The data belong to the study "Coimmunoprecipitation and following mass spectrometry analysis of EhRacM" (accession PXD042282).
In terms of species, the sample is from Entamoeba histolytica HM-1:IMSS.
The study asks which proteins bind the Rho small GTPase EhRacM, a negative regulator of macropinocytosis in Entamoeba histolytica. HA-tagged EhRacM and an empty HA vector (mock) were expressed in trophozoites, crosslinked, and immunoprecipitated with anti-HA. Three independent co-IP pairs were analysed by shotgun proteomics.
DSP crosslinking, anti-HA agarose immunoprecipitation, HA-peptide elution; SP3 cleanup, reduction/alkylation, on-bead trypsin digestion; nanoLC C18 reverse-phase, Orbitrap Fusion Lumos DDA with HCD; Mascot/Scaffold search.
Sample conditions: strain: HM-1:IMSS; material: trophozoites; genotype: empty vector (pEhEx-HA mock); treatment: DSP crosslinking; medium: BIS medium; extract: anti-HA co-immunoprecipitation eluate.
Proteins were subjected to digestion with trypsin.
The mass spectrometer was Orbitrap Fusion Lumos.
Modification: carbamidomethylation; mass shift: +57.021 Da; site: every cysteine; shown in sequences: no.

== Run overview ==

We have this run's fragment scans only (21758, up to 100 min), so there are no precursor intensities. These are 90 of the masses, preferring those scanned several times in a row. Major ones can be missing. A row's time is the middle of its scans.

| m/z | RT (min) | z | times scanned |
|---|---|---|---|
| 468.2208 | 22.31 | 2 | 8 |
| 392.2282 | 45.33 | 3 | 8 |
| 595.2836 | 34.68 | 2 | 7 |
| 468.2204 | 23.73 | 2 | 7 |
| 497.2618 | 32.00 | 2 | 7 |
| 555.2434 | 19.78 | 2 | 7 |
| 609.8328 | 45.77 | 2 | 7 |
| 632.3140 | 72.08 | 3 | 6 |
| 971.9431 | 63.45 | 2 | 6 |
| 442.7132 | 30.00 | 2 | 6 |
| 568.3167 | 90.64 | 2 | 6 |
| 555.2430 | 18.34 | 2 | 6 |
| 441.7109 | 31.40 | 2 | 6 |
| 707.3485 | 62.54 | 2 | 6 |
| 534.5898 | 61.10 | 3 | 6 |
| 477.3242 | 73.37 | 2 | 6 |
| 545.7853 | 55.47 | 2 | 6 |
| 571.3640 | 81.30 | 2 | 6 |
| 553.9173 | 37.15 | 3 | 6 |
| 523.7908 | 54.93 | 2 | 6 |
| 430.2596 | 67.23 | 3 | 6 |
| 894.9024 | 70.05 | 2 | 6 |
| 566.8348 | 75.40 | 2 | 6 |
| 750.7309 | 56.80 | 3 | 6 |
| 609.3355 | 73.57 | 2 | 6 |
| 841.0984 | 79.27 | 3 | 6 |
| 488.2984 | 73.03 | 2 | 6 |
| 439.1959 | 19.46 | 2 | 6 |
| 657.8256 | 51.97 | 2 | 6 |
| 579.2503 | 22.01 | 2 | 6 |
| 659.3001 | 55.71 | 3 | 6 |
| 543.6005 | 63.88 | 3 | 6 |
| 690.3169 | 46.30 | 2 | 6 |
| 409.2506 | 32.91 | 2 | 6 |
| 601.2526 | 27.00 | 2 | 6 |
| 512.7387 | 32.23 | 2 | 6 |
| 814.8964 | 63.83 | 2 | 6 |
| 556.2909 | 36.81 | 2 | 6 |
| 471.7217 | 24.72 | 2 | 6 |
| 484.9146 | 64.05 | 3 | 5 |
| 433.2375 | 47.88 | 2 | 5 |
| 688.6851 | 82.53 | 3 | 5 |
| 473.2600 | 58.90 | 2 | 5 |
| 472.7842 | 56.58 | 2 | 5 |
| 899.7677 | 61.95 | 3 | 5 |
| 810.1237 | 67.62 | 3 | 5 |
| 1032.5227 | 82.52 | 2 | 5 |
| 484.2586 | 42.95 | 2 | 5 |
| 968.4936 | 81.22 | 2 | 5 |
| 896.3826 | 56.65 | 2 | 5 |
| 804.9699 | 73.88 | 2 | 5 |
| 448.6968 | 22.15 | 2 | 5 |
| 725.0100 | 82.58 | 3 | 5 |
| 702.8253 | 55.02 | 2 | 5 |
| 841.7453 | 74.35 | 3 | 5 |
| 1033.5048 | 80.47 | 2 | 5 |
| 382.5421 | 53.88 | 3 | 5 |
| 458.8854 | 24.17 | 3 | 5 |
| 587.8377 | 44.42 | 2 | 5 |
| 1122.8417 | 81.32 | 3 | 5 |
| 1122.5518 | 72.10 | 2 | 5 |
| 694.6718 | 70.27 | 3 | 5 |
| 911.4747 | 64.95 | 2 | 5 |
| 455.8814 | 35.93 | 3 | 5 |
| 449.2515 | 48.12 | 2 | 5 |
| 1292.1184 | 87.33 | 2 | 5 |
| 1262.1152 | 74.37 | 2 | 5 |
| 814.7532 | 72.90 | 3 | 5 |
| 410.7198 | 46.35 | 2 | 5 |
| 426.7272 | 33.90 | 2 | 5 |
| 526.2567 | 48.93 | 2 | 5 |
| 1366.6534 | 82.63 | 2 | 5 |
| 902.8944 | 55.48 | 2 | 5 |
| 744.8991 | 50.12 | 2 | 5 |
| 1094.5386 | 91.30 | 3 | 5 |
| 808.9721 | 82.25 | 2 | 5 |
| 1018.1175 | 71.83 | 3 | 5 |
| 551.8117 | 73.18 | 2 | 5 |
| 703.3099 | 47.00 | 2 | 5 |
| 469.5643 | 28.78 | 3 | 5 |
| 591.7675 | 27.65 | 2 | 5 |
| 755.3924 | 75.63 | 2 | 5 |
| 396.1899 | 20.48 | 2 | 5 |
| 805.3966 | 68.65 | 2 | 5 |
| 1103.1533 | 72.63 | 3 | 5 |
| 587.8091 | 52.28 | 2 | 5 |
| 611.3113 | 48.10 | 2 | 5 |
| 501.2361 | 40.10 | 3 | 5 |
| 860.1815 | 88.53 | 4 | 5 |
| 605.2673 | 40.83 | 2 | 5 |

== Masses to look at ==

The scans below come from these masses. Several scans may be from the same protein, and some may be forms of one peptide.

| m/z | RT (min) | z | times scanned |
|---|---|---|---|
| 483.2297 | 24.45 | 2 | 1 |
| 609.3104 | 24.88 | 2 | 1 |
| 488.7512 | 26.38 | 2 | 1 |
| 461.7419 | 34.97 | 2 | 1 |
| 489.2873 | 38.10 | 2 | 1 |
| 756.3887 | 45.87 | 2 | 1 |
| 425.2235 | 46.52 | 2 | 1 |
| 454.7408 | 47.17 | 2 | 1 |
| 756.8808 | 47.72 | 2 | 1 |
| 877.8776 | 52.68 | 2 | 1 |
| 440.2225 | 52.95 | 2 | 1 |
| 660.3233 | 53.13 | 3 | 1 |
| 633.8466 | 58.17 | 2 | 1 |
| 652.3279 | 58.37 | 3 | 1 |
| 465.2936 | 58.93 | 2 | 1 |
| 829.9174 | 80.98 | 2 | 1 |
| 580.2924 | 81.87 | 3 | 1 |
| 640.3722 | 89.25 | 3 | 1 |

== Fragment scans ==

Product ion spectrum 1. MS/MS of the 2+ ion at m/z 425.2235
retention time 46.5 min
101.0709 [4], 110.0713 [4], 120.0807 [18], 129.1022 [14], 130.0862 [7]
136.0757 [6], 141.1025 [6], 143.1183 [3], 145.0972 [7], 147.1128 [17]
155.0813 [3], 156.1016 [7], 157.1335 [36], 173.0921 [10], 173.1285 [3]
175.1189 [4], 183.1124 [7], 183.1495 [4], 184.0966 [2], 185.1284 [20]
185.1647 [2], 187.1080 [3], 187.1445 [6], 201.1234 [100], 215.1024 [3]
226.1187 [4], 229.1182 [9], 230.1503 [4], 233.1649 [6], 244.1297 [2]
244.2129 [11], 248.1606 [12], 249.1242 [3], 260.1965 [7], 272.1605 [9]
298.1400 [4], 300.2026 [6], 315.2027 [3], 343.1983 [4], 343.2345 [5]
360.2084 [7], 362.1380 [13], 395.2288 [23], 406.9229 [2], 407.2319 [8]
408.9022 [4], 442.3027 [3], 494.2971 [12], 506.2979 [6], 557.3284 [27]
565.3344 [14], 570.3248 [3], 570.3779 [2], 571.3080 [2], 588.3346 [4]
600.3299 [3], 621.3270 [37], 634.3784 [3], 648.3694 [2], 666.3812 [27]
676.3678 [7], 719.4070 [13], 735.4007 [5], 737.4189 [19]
Suggested sequence: DIDVM[+15.9949]IK
Conf.: fairly confident
Protein: VASt domain-containing protein (EHI_024350, C4M0I0)
Peak assignments:
mz,ion
129.1022,y(1)-H2O
130.0862,y(1)-NH3
147.1128,y(1)
201.1234,a(2)
229.1182,b(2)
260.1965,y(2)
343.2345,y(3)-CH4SO
362.1380,int. DVM[+15.9949]
407.2319,y(3)
442.3027,y(4)-CH4SO
506.2979,y(4)
557.3284,y(5)-CH4SO
621.3270,y(5)
Looks chimeric with: LATAVFTK, 2+, precursor 425.76. Ions: b(2) 185.1284, y(2) 248.1606, y(3) 395.2288, y(4) 494.2971, y(5) 565.3344, y(6) 666.3812, y(7) 737.4189

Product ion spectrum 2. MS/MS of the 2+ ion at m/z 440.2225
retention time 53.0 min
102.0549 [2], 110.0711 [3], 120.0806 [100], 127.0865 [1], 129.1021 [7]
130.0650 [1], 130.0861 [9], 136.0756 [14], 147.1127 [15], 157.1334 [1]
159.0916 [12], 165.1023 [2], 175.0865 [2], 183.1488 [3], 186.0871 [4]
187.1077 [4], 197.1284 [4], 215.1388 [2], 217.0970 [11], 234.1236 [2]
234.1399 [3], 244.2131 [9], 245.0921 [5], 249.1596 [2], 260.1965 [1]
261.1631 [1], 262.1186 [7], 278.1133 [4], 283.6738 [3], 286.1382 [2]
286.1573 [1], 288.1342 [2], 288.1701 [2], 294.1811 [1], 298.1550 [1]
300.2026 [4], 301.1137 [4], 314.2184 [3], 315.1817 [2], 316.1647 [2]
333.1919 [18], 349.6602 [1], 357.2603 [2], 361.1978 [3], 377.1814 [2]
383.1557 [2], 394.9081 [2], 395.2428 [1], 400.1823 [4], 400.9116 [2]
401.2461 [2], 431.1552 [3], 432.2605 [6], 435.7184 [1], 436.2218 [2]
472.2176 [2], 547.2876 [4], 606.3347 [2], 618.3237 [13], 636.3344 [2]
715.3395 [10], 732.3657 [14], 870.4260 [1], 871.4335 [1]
Suggested sequence: FNADVWK
Conf.: confident
Protein: VASt domain-containing protein (EHI_024350, C4M0I0)
Peak assignments:
mz,ion
120.0806,immonium F
129.1021,y(1)-H2O
130.0861,y(1)-NH3
147.1127,y(1)
159.0916,immonium W
186.0871,int. NA
234.1236,a(2)
245.0921,b(2)-NH3
262.1186,b(2)
286.1382,int. ADV
286.1573,int. VW
301.1137,int. NAD
315.1817,y(2)-H2O
316.1647,y(2)-NH3
333.1919,y(2)
400.1823,int. NADV
431.1552,b(4)-NH3
432.2605,y(3)
472.2176,int. ADVW
547.2876,y(4)
618.3237,y(5)
715.3395,y(6)-NH3
732.3657,y(6)

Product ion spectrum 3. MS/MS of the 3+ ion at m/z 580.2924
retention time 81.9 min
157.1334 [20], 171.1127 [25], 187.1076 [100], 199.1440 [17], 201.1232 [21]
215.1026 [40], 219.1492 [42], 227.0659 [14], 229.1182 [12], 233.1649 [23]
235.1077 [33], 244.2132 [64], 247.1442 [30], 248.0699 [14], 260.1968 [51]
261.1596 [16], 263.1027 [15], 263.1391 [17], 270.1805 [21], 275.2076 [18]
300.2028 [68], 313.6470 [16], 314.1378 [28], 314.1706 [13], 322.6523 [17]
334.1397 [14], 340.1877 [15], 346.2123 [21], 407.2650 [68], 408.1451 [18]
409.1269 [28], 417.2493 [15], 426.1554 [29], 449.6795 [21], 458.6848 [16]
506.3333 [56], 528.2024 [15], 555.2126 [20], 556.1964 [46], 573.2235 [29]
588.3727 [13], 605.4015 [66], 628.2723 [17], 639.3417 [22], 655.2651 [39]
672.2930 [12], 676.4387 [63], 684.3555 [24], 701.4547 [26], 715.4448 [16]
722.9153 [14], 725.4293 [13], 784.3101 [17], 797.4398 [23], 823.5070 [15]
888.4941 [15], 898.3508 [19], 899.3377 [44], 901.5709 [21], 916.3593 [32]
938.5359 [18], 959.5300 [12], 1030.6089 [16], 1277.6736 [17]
Suggested sequence: QCHFVEDFAVVFLK
Conf.: confident
Protein: VASt domain-containing protein (EHI_024350, C4M0I0)
Peak assignments:
mz,ion
171.1127,int. AV
199.1440,int. VV
201.1232,int. VE-CO
219.1492,int. FV-CO
229.1182,int. VE
233.1649,int. FL-CO
235.1077,int. DF-CO
247.1442,int. FV
260.1968,y(2)
261.1596,int. FL
263.1027,int. DF
270.1805,int. AVV
334.1397,int. DFA
346.2123,int. VVF
407.2650,y(3)
408.1451,b(3)-H2O
409.1269,b(3)-NH3
417.2493,int. FAVV
426.1554,b(3)
449.6795,b(7)-H2O^2
458.6848,b(7)^2
506.3333,y(4)
555.2126,b(4)-H2O
556.1964,b(4)-NH3
573.2235,b(4)
588.3727,y(5)-NH3
605.4015,y(5)
655.2651,b(5)-NH3
672.2930,b(5)
676.4387,y(6)
784.3101,b(6)-NH3
823.5070,y(7)
898.3508,b(7)-H2O
899.3377,b(7)-NH3
916.3593,b(7)
938.5359,y(8)

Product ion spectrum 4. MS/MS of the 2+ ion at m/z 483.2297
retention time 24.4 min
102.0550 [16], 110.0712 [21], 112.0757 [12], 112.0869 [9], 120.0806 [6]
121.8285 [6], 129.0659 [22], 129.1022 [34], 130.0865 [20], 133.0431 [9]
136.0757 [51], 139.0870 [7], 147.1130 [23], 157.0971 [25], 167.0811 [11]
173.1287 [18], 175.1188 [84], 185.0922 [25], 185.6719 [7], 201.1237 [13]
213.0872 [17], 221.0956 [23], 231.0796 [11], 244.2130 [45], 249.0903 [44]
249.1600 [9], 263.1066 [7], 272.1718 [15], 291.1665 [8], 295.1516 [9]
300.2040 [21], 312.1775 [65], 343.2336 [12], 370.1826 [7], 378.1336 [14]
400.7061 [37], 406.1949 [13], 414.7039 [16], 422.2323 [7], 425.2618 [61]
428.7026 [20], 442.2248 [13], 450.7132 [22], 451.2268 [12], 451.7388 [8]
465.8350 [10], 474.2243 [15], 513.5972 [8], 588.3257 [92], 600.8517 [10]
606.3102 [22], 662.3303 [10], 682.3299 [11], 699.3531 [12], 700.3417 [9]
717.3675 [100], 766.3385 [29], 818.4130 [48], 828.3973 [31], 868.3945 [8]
Suggested sequence: M[+15.9949]TEYIHR
Conf.: confident
Protein: VASt domain-containing protein (EHI_024350, C4M0I0)
Peak assignments:
mz,ion
102.0550,immonium E
110.0712,immonium H
112.0869,immonium R-NH3
136.0757,immonium Y
175.1188,y(1)
185.0922,b(2)-CH4SO
221.0956,a(2)
231.0796,b(2)-H2O
249.0903,b(2)
295.1516,y(2)-NH3
312.1775,y(2)
378.1336,b(3)
400.7061,y(6)-H2O^2
406.1949,int. EYI
425.2618,y(3)
451.2268,parent-CH4SO^2
474.2243,parent-H2O^2
588.3257,y(4)
699.3531,y(5)-H2O
700.3417,y(5)-NH3
717.3675,y(5)
818.4130,y(6)

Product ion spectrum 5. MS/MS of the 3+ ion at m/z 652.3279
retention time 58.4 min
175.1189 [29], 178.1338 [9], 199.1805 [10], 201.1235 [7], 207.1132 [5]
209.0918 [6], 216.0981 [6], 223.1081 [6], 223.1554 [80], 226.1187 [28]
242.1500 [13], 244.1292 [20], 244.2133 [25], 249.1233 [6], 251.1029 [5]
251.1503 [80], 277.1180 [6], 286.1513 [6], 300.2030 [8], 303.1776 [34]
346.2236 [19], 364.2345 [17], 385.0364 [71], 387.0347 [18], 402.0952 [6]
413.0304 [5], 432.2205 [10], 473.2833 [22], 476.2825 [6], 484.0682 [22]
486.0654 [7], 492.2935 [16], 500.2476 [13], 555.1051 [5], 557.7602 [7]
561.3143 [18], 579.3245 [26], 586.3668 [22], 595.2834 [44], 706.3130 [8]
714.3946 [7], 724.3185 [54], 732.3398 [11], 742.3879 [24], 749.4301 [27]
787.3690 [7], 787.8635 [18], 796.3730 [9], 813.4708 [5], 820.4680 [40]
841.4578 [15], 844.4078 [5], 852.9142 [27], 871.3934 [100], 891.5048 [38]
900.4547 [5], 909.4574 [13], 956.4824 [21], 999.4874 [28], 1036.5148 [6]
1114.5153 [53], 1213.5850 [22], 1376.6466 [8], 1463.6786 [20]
Suggested sequence: HLIQSYVDKFEYEQR
Conf.: confident
Protein: VASt domain-containing protein (EHI_024350, C4M0I0)
Peak assignments:
mz,ion
175.1189,y(1)
216.0981,int. QS
223.1081,int. SY-CO
223.1554,a(2)
242.1500,int. IQ
244.1292,int. DK
249.1233,int. FE-CO
251.1029,int. SY
251.1503,b(2)
277.1180,int. FE
286.1513,y(2)-NH3
303.1776,y(2)
346.2236,b(3)-H2O
364.2345,b(3)
432.2205,y(3)
492.2935,b(4)
500.2476,y(7)^2
557.7602,y(8)^2
561.3143,b(5)-H2O
579.3245,b(5)
595.2834,y(4)
706.3130,y(5)-H2O
714.3946,a(6)
724.3185,y(5)
732.3398,y(11)^2
742.3879,b(6)
787.3690,y(12)-H2O^2
787.8635,y(12)-NH3^2
796.3730,y(12)^2
841.4578,b(7)
844.4078,y(13)-NH3^2
852.9142,y(13)^2
871.3934,y(6)
900.4547,y(14)-H2O^2
909.4574,y(14)^2
956.4824,b(8)
999.4874,y(7)
1114.5153,y(8)
1213.5850,y(9)
1376.6466,y(10)
1463.6786,y(11)

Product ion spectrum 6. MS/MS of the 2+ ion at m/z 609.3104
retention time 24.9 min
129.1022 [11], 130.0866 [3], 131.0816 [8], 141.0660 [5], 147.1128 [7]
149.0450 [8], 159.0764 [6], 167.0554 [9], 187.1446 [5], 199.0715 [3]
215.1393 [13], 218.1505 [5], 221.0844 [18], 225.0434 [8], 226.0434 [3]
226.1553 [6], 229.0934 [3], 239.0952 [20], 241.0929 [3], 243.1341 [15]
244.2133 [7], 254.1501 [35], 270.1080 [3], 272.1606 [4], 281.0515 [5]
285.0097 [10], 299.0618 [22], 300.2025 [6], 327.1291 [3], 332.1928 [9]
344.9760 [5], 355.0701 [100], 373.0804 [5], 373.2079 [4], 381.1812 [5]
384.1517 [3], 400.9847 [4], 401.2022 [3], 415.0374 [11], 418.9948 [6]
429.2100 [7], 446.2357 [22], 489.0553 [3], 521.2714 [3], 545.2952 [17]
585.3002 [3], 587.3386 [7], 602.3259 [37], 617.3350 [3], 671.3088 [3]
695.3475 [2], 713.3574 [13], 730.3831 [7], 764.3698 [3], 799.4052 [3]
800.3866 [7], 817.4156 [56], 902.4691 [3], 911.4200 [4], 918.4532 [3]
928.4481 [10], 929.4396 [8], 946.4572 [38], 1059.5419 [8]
Suggested sequence: GTIESQGVNNAK
Conf.: confident
Protein: VASt domain-containing protein (EHI_024350, C4M0I0)
Peak assignments:
mz,ion
129.1022,y(1)-H2O
130.0866,y(1)-NH3
131.0816,a(2)
141.0660,b(2)-H2O
147.1128,y(1)
159.0764,b(2)
187.1446,int. TI-CO
215.1393,int. TI
218.1505,y(2)
229.0934,int. NN
243.1341,int. IE
254.1501,b(3)-H2O
272.1606,b(3)
332.1928,y(3)
373.2079,a(4)
401.2022,b(4)
429.2100,y(4)-NH3
446.2357,y(4)
521.2714,y(10)-H2O^2
585.3002,y(6)-NH3
602.3259,y(6)
713.3574,y(7)-NH3
730.3831,y(7)
799.4052,y(8)-H2O
800.3866,y(8)-NH3
817.4156,y(8)
928.4481,y(9)-H2O
929.4396,y(9)-NH3
946.4572,y(9)
1059.5419,y(10)

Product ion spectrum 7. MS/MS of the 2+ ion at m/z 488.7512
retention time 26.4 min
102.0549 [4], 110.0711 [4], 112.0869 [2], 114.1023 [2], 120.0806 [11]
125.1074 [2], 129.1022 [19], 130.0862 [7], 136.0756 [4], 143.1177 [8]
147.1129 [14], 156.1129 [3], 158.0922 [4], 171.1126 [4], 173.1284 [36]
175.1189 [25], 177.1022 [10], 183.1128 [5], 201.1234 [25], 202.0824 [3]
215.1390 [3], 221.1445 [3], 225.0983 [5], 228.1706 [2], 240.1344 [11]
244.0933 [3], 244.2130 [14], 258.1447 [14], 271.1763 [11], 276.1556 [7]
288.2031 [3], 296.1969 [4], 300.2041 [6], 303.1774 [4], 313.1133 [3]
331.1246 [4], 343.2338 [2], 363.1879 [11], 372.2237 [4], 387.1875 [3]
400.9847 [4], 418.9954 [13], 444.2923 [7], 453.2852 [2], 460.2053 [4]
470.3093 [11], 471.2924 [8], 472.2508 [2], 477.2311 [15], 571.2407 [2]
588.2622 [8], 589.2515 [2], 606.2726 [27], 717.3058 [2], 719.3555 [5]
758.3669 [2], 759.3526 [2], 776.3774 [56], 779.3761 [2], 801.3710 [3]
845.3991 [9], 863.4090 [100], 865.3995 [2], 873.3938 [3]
Suggested sequence: ISGIENSEK
Conf.: confident
Protein: VASt domain-containing protein (EHI_024350, C4M0I0)
Peak assignments:
mz,ion
102.0549,immonium E
129.1022,y(1)-H2O
130.0862,y(1)-NH3
143.1177,int. GI-CO
147.1129,y(1)
171.1126,int. GI
173.1284,a(2)
183.1128,b(2)-H2O
201.1234,b(2)
202.0824,int. NS
240.1344,b(3)-H2O
244.0933,int. EN
258.1447,b(3)
276.1556,y(2)
313.1133,int. ENS-H2O
331.1246,int. ENS
363.1879,y(3)
387.1875,int. SGIE
460.2053,y(4)-NH3
477.2311,y(4)
588.2622,y(5)-H2O
589.2515,y(5)-NH3
606.2726,y(5)
719.3555,y(6)
758.3669,y(7)-H2O
759.3526,y(7)-NH3
776.3774,y(7)
845.3991,y(8)-H2O
863.4090,y(8)

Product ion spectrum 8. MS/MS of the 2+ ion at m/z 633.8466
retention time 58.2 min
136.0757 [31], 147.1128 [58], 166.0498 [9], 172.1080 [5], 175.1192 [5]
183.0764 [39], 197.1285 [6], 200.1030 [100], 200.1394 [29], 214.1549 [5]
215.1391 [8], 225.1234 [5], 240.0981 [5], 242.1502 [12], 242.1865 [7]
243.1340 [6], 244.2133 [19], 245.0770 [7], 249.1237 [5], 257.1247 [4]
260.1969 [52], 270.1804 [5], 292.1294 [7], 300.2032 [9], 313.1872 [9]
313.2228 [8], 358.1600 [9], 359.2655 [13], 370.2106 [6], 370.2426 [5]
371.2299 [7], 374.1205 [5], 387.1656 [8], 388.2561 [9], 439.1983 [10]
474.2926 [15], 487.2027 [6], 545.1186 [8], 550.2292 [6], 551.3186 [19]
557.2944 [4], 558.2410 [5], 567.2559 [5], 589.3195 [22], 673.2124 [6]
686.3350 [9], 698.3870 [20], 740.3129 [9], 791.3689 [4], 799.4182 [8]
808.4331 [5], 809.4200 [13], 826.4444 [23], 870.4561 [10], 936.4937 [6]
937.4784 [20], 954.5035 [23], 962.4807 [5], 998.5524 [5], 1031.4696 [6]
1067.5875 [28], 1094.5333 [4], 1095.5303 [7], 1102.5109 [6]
Suggested sequence: AQIQQFYQLK
Conf.: confident
Protein: VASt domain-containing protein (EHI_024350, C4M0I0)
Peak assignments:
mz,ion
136.0757,immonium Y
147.1128,y(1)
172.1080,a(2)
183.0764,b(2)-NH3
200.1030,b(2)
214.1549,int. QI-CO
242.1502,int. QI
242.1865,y(2)-H2O
257.1247,int. QQ
260.1969,y(2)
292.1294,int. YQ
313.1872,b(3)
370.2106,int. QIQ
370.2426,y(3)-H2O
371.2299,y(3)-NH3
388.2561,y(3)
439.1983,int. QFY
551.3186,y(4)
567.2559,int. QQFY
698.3870,y(5)
809.4200,y(6)-NH3
826.4444,y(6)
937.4784,y(7)-NH3
954.5035,y(7)
1067.5875,y(8)

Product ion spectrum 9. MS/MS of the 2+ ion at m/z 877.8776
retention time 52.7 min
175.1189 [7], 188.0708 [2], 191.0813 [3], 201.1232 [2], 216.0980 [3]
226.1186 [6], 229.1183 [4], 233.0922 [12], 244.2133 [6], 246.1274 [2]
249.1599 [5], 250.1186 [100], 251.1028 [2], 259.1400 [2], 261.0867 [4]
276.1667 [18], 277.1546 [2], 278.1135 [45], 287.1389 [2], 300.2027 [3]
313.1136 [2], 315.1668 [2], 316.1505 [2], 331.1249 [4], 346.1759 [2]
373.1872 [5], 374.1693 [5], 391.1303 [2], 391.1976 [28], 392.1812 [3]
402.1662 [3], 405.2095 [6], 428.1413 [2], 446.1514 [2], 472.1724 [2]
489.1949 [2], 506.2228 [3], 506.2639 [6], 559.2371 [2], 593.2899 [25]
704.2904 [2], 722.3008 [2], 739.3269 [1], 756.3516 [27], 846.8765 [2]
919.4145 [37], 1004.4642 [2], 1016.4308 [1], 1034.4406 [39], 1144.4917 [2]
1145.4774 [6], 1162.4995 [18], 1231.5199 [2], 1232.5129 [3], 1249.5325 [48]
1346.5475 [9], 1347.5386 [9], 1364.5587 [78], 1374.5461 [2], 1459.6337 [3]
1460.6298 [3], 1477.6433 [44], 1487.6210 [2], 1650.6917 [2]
Suggested sequence: NYLDSQDYYSTETR
Conf.: confident
Protein: VASt domain-containing protein (EHI_024350, C4M0I0)
Peak assignments:
mz,ion
175.1189,y(1)
201.1232,int. LD-CO
216.0980,int. SQ
229.1183,int. LD
233.0922,int. YS-H2O
249.1599,int. YL-CO
250.1186,a(2)
251.1028,int. YS
259.1400,y(2)-NH3
261.0867,b(2)-NH3
276.1667,y(2)
277.1546,int. YL
278.1135,b(2)
313.1136,int. DSQ-H2O
316.1505,int. LDS
331.1249,int. DSQ
373.1872,b(3)-H2O
374.1693,b(3)-NH3
391.1976,b(3)
392.1812,int. YLD
405.2095,y(3)
446.1514,int. DSQD
489.1949,b(4)-NH3
506.2228,b(4)
593.2899,y(5)
704.2904,b(6)-NH3
739.3269,y(12)^2
756.3516,y(6)
919.4145,y(7)
1016.4308,y(8)-H2O
1034.4406,y(8)
1144.4917,y(9)-H2O
1145.4774,y(9)-NH3
1162.4995,y(9)
1231.5199,y(10)-H2O
1232.5129,y(10)-NH3
1249.5325,y(10)
1346.5475,y(11)-H2O
1347.5386,y(11)-NH3
1364.5587,y(11)
1459.6337,y(12)-H2O
1460.6298,y(12)-NH3
1477.6433,y(12)

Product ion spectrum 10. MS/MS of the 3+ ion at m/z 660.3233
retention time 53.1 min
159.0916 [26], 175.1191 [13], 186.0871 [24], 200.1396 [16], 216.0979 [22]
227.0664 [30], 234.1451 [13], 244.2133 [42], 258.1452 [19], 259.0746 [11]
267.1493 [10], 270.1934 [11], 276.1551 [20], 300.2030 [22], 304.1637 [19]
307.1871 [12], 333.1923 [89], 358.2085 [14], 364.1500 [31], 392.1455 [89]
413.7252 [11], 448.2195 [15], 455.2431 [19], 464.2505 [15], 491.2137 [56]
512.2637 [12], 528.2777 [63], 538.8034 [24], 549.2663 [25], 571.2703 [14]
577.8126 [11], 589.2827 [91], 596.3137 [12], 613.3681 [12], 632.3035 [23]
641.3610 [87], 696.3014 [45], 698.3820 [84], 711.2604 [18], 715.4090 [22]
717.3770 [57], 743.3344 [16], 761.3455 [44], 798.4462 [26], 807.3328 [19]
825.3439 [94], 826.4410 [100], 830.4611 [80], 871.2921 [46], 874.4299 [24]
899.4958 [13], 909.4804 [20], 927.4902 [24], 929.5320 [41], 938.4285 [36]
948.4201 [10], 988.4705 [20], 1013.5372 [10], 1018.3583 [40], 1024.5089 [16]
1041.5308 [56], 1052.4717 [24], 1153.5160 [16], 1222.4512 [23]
Suggested sequence: LREELGQTNIEM[+15.9949]TDWK
Conf.: confident
Protein: VASt domain-containing protein (EHI_024350, C4M0I0)
Peak assignments:
mz,ion
159.0916,immonium W
186.0871,int. GQ
216.0979,y(3)-NH3^2
270.1934,b(2)
333.1923,y(2)
413.7252,b(7)^2
448.2195,y(3)
455.2431,b(8)-H2O^2
464.2505,b(8)^2
491.2137,int. IEM[+15.9949]T
512.2637,b(9)-H2O^2
528.2777,b(4)
549.2663,y(4)
577.8126,b(10)^2
613.3681,a(5)
632.3035,y(5)-CH4SO
641.3610,b(5)
696.3014,y(5)
698.3820,b(6)
761.3455,y(6)-CH4SO
798.4462,a(7)
807.3328,y(6)-H2O
825.3439,y(6)
826.4410,b(7)
874.4299,y(7)-CH4SO
899.4958,a(8)
909.4804,b(8)-H2O
927.4902,b(8)
938.4285,y(7)
988.4705,y(8)-CH4SO
1013.5372,a(9)
1024.5089,b(9)-NH3
1041.5308,b(9)
1052.4717,y(8)
1153.5160,y(9)
Looks chimeric with: VGFFCCDSDSK, 2+, precursor 661.26. Ions: y(2) 234.1451, b(3) 304.1637, y(6) 711.2604, y(7) 871.2921, y(8) 1018.3583, y(10) 1222.4512

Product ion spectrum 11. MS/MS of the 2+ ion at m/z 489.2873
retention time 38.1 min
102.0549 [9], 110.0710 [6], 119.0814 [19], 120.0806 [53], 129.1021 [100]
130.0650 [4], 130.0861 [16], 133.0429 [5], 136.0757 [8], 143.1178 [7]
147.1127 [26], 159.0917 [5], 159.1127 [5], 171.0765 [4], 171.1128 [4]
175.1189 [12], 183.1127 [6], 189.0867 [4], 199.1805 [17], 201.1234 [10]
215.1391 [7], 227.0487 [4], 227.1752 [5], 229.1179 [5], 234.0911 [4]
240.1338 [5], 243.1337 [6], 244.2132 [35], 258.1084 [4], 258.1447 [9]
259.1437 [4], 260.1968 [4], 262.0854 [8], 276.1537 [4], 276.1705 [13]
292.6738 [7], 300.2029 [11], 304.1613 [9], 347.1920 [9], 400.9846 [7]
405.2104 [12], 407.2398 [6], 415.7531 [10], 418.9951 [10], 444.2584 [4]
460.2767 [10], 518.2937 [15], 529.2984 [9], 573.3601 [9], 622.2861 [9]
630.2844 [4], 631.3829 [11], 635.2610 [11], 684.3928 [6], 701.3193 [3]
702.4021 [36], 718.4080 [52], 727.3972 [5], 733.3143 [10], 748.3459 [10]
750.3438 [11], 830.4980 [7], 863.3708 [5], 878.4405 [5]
Suggested sequence: FKEILAEK
Conf.: confident
Protein: VASt domain-containing protein (EHI_024350, C4M0I0)
Peak assignments:
mz,ion
102.0549,immonium E
120.0806,immonium F
129.1021,y(1)-H2O
130.0861,y(1)-NH3
147.1127,y(1)
258.1447,y(2)-H2O
259.1437,b(2)-NH3
276.1537,y(2)
276.1705,b(2)
347.1920,y(3)
405.2104,b(3)
407.2398,y(7)-NH3^2
415.7531,y(7)^2
460.2767,y(4)
518.2937,b(4)
573.3601,y(5)
631.3829,b(5)
684.3928,y(6)-H2O
702.4021,y(6)
830.4980,y(7)

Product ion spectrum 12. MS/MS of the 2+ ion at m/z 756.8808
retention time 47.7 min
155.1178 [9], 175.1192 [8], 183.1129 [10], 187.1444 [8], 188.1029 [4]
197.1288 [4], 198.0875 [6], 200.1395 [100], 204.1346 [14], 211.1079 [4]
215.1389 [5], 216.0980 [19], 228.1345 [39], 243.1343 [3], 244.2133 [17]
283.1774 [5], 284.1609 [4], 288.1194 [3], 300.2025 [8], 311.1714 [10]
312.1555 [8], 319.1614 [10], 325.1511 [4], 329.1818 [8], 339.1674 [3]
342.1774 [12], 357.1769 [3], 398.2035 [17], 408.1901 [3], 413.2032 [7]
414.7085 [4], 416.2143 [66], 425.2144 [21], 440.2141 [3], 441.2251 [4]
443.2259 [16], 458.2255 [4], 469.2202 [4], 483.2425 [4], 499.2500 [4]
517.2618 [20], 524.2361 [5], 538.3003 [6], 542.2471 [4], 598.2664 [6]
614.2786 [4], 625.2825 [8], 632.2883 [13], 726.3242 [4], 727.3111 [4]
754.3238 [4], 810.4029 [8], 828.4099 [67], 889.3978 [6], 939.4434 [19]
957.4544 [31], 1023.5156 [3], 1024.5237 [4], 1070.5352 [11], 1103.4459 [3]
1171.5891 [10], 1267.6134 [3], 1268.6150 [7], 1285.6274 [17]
Suggested sequence: NINTIEPVDTPN[+0.9840]GK
Conf.: confident
Protein: VASt domain-containing protein (EHI_024350, C4M0I0)
Peak assignments:
mz,ion
187.1444,int. TI-CO
188.1029,int. NT-CO
197.1288,int. PV
198.0875,int. NT-H2O
200.1395,a(2)
204.1346,y(2)
211.1079,b(2)-NH3
215.1389,int. TI
216.0980,int. NT
228.1345,b(2)
243.1343,int. IE
311.1714,int. INT-H2O
312.1555,int. PVD
319.1614,y(3)
325.1511,b(3)-NH3
329.1818,int. INT
342.1774,b(3)
357.1769,y(7)-H2O^2
398.2035,y(4)-H2O
413.2032,int. PVDT
414.7085,y(8)^2
416.2143,y(4)
425.2144,b(4)-H2O
443.2259,b(4)
458.2255,int. NTIE
499.2500,y(5)-H2O
517.2618,y(5)
538.3003,b(5)-H2O
614.2786,y(6)-H2O
625.2825,int. PVDTPN[+0.9840]
632.2883,y(6)
810.4029,y(8)-H2O
828.4099,y(8)
939.4434,y(9)-H2O
957.4544,y(9)
1070.5352,y(10)
1171.5891,y(11)
1267.6134,y(12)-H2O
1285.6274,y(12)

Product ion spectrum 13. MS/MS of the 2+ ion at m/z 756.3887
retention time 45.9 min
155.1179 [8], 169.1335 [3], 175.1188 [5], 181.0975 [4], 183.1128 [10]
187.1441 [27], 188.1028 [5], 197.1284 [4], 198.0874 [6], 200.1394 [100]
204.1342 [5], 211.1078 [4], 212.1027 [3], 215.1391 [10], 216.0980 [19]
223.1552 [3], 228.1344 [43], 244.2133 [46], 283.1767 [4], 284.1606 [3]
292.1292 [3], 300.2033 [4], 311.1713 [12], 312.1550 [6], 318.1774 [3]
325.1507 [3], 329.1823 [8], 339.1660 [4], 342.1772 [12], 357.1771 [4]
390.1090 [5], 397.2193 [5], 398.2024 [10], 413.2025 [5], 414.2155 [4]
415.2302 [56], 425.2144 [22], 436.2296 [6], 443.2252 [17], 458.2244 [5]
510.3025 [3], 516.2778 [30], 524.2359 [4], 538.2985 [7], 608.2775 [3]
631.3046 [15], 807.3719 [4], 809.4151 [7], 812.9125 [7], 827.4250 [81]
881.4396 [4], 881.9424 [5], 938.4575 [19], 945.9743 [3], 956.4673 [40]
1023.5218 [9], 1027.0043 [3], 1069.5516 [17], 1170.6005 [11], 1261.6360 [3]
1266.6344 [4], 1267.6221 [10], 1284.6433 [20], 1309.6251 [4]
Compared with scan 12, this peptide measures about 0.98 Da lighter. The peaks in common include that scan's b(2), b(3), b(4) and y(2). Moved by the same mass: scan 12's y(3) to 318.1774, y(4) to 415.2302, y(5) to 516.2778, y(6) to 631.3046, y(8) to 827.4250.
Suggested sequence: NINTIEPVDTPNGK
Conf.: confident
Protein: VASt domain-containing protein (EHI_024350, C4M0I0)
Peak assignments:
mz,ion
169.1335,int. PV-CO
187.1441,int. TI-CO
188.1028,int. NT-CO
197.1284,int. PV
198.0874,int. NT-H2O
200.1394,a(2)
204.1342,y(2)
211.1078,b(2)-NH3
212.1027,int. PN
215.1391,int. TI
216.0980,int. NT
228.1344,b(2)
311.1713,int. INT-H2O
312.1550,int. PVD
318.1774,y(3)
325.1507,b(3)-NH3
329.1823,int. INT
342.1772,b(3)
357.1771,y(7)-NH3^2
397.2193,y(4)-H2O
398.2024,y(4)-NH3
413.2025,int. PVDT
414.2155,y(8)^2
415.2302,y(4)
425.2144,b(4)-H2O
443.2252,b(4)
458.2244,int. NTIE
516.2778,y(5)
538.2985,b(5)-H2O
631.3046,y(6)
809.4151,y(8)-H2O
827.4250,y(8)
938.4575,y(9)-H2O
956.4673,y(9)
1069.5516,y(10)
1170.6005,y(11)
1266.6344,y(12)-H2O
1267.6221,y(12)-NH3
1284.6433,y(12)

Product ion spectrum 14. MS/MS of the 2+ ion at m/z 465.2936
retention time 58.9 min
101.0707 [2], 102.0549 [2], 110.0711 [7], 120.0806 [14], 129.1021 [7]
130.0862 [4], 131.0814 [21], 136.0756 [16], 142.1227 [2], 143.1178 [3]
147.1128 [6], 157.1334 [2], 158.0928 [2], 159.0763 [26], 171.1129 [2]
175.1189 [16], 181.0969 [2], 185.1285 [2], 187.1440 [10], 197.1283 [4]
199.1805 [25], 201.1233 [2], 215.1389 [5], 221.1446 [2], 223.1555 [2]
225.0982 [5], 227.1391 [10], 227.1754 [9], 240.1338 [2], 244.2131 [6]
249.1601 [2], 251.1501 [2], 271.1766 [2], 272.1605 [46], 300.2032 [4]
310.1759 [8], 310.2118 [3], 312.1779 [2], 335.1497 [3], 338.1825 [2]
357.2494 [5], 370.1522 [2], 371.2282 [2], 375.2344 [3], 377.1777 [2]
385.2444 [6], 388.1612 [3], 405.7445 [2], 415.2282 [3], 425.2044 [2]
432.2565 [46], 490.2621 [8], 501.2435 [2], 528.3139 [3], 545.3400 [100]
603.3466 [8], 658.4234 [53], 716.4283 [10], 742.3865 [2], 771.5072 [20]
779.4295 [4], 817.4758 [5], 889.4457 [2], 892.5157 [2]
Suggested sequence: SALIIGSIR
Conf.: confident
Protein: VASt domain-containing protein (EHI_024350, C4M0I0)
Peak assignments:
mz,ion
131.0814,a(2)
143.1178,int. IG-CO
157.1334,int. AL-CO
158.0928,y(1)-NH3
159.0763,b(2)
171.1129,int. IG
175.1189,y(1)
185.1285,int. AL
199.1805,int. LI-CO
201.1233,int. SI
227.1754,int. LI
271.1766,y(2)-NH3
272.1605,b(3)
357.2494,a(4)
371.2282,int. IIGS
375.2344,y(3)
385.2444,b(4)
415.2282,y(4)-NH3
432.2565,y(4)
528.3139,y(5)-NH3
545.3400,y(5)
658.4234,y(6)
771.5072,y(7)
Looks chimeric with: IYSHLAGIIDYK, 3+, precursor 464.92. Ions: y(1) 147.1128, y(2) 310.1759, y(3) 425.2044, b(4) 501.2435, b(7) 742.3865, y(7) 779.4295, y(8) 892.5157

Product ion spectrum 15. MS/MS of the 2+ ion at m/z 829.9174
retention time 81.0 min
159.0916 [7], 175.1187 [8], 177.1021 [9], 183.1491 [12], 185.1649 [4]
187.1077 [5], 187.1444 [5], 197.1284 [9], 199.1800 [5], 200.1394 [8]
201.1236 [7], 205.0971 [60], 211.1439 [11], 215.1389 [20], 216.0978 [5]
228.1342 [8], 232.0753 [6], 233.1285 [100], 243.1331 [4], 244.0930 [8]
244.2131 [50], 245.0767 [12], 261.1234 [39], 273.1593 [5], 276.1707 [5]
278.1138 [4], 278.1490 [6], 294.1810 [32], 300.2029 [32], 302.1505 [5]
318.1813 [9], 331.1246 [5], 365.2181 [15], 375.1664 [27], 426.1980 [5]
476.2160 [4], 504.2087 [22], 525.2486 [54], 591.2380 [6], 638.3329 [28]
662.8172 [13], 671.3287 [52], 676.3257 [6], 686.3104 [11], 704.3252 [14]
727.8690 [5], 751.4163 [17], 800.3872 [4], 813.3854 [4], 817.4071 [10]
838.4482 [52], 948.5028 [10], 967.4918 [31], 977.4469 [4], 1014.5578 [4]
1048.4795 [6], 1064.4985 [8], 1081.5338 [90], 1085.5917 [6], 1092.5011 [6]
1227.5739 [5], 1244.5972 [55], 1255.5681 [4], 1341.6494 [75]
Suggested sequence: FGLPYNESLICAFK
Conf.: confident
Protein: VASt domain-containing protein (EHI_024350, C4M0I0)
Peak assignments:
mz,ion
177.1021,a(2)
183.1491,int. LP-CO
201.1236,int. SL
205.0971,b(2)
211.1439,int. LP
216.0978,int. NE-CO
232.0753,int. CA
233.1285,int. PY-CO
244.0930,int. NE
261.1234,int. PY
276.1707,y(2)-H2O
278.1138,int. YN
294.1810,y(2)
318.1813,b(3)
331.1246,int. NES
365.2181,y(3)
375.1664,int. PYN
504.2087,int. PYNE
525.2486,y(4)
591.2380,int. PYNES
638.3329,y(5)
662.8172,y(11)-NH3^2
671.3287,y(11)^2
704.3252,int. PYNESL
727.8690,y(12)^2
751.4163,y(6)
838.4482,y(7)
967.4918,y(8)
1064.4985,y(9)-NH3
1081.5338,y(9)
1227.5739,y(10)-NH3
1244.5972,y(10)
1341.6494,y(11)

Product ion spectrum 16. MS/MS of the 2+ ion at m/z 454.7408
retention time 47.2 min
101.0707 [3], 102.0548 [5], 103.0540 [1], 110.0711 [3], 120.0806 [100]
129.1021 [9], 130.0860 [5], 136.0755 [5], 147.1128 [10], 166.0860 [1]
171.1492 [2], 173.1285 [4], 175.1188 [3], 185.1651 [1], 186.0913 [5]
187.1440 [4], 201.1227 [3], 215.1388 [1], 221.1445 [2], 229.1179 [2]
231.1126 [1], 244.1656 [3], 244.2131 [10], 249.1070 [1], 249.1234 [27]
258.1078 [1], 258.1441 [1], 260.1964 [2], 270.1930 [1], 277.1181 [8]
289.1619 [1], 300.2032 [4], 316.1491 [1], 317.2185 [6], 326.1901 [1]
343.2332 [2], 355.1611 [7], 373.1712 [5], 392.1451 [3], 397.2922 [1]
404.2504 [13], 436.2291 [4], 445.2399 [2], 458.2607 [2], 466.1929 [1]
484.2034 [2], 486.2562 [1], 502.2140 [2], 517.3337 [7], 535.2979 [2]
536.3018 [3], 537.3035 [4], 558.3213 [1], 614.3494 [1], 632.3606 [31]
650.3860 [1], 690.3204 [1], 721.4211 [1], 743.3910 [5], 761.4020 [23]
Suggested sequence: FEDISGIK
Conf.: confident
Protein: VASt domain-containing protein (EHI_024350, C4M0I0)
Peak assignments:
mz,ion
102.0548,immonium E
120.0806,immonium F
129.1021,y(1)-H2O
130.0860,y(1)-NH3
147.1128,y(1)
173.1285,int. IS-CO
201.1227,int. IS
229.1179,int. DI
249.1234,a(2)
258.1441,int. ISG
260.1964,y(2)
277.1181,b(2)
316.1491,int. DIS
317.2185,y(3)
373.1712,int. DISG
392.1451,b(3)
404.2504,y(4)
517.3337,y(5)
614.3494,y(6)-H2O
632.3606,y(6)
743.3910,y(7)-H2O
761.4020,y(7)

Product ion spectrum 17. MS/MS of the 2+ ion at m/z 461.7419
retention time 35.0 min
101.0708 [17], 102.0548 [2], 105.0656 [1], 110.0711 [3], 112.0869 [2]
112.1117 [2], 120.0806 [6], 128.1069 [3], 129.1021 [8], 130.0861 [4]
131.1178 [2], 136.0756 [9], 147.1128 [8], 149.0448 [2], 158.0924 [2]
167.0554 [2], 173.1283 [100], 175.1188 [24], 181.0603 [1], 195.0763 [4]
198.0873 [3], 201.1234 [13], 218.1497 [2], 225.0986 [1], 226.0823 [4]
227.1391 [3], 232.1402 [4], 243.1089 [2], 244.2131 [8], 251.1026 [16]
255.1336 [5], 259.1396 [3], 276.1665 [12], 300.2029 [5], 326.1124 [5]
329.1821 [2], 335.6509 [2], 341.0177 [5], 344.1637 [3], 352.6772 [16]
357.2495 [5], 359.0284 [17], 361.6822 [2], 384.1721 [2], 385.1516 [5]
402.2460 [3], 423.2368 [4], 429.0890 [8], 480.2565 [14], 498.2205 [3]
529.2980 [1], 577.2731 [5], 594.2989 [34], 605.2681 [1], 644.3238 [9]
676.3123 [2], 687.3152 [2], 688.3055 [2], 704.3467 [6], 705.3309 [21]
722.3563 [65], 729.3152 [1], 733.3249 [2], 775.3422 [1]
Suggested sequence: SIQNGFTR
Conf.: confident
Protein: VASt domain-containing protein (EHI_024350, C4M0I0)
Peak assignments:
mz,ion
101.0708,immonium Q
112.0869,immonium R-NH3
120.0806,immonium F
158.0924,y(1)-NH3
173.1283,a(2)
175.1188,y(1)
201.1234,b(2)
243.1089,int. QN
259.1396,y(2)-NH3
276.1665,y(2)
329.1821,b(3)
352.6772,y(6)-H2O^2
361.6822,y(6)^2
423.2368,y(3)
480.2565,y(4)
577.2731,y(5)-NH3
594.2989,y(5)
704.3467,y(6)-H2O
705.3309,y(6)-NH3
722.3563,y(6)

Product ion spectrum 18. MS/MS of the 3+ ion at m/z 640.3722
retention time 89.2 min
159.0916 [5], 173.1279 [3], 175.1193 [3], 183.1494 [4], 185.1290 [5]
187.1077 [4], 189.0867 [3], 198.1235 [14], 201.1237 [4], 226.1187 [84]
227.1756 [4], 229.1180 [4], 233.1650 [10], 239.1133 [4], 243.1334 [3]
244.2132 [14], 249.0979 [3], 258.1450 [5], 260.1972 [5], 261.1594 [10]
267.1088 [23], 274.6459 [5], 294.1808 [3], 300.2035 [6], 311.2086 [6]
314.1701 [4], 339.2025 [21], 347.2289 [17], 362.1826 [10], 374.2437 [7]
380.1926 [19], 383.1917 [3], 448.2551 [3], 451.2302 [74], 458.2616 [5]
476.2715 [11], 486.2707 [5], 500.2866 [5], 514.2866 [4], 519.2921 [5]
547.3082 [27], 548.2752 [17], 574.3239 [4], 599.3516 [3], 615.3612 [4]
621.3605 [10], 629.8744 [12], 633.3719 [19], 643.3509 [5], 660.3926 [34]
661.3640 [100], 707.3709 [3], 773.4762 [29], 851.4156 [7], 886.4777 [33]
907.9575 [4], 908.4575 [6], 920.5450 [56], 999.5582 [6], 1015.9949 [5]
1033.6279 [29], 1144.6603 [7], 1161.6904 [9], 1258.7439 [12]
Suggested sequence: HELAPIPQIFLIAESLK
Conf.: confident
Protein: VWFA domain-containing protein (EHI_200670, C4M3X3)
Peak assignments:
mz,ion
173.1279,int. SL-CO
185.1290,int. LA
201.1237,int. SL
226.1187,b(4)^2
227.1756,int. LI
233.1650,int. IF-CO
239.1133,a(2)
243.1334,int. EL
249.0979,b(2)-H2O
260.1972,y(2)
261.1594,int. IF
267.1088,b(2)
274.6459,b(5)^2
314.1701,int. ELA
339.2025,int. IPQ
347.2289,y(3)
362.1826,b(3)-H2O
374.2437,int. IFL
380.1926,b(3)
451.2302,b(4)
458.2616,y(4)-H2O
476.2715,y(4)
486.2707,int. PQIF
500.2866,b(9)^2
547.3082,y(5)
599.3516,int. PQIFL
621.3605,b(11)-H2O^2
629.8744,y(11)^2
633.3719,a(6)
643.3509,b(6)-H2O
660.3926,y(6)
661.3640,b(6)
773.4762,y(7)
886.4777,b(8)
920.5450,y(8)
999.5582,b(9)
1033.6279,y(9)
1144.6603,y(10)-NH3
1161.6904,y(10)
1258.7439,y(11)

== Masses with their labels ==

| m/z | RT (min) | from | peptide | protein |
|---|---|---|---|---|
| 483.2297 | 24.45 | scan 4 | M[+15.9949]TEYIHR | VASt domain-containing protein (C4M0I0) |
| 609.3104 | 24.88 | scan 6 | GTIESQGVNNAK | VASt domain-containing protein (C4M0I0) |
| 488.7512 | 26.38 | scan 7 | ISGIENSEK | VASt domain-containing protein (C4M0I0) |
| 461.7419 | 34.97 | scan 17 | SIQNGFTR | VASt domain-containing protein (C4M0I0) |
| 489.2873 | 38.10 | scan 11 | FKEILAEK | VASt domain-containing protein (C4M0I0) |
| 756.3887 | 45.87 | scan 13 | NINTIEPVDTPNGK | VASt domain-containing protein (C4M0I0) |
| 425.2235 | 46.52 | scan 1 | DIDVM[+15.9949]IK | VASt domain-containing protein (C4M0I0) |
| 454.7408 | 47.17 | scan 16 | FEDISGIK | VASt domain-containing protein (C4M0I0) |
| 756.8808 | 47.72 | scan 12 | NINTIEPVDTPN[+0.9840]GK | VASt domain-containing protein (C4M0I0) |
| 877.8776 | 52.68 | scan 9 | NYLDSQDYYSTETR | VASt domain-containing protein (C4M0I0) |
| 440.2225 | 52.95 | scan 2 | FNADVWK | VASt domain-containing protein (C4M0I0) |
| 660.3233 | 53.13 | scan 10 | LREELGQTNIEM[+15.9949]TDWK | VASt domain-containing protein (C4M0I0) |
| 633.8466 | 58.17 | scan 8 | AQIQQFYQLK | VASt domain-containing protein (C4M0I0) |
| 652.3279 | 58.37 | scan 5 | HLIQSYVDKFEYEQR | VASt domain-containing protein (C4M0I0) |
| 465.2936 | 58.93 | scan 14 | SALIIGSIR | VASt domain-containing protein (C4M0I0) |
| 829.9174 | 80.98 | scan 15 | FGLPYNESLICAFK | VASt domain-containing protein (C4M0I0) |
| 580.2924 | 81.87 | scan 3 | QCHFVEDFAVVFLK | VASt domain-containing protein (C4M0I0) |
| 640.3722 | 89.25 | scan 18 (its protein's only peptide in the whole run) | HELAPIPQIFLIAESLK | VWFA domain-containing protein (C4M3X3) (rests on one peptide) |

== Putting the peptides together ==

- Scans 1, 2, 3, 4, 5, 6, 7, 8, 9, 10, 11, 12, 13, 14, 15, 16 and 17: 16 peptides of VASt domain-containing protein (EHI_024350, C4M0I0). These scans cover residues 19-39, 68-82, 102-110, 231-238, 323-336, 342-353, 355-361, 426-463, 468-477, 479-501 and 543-557 of its 604 residues.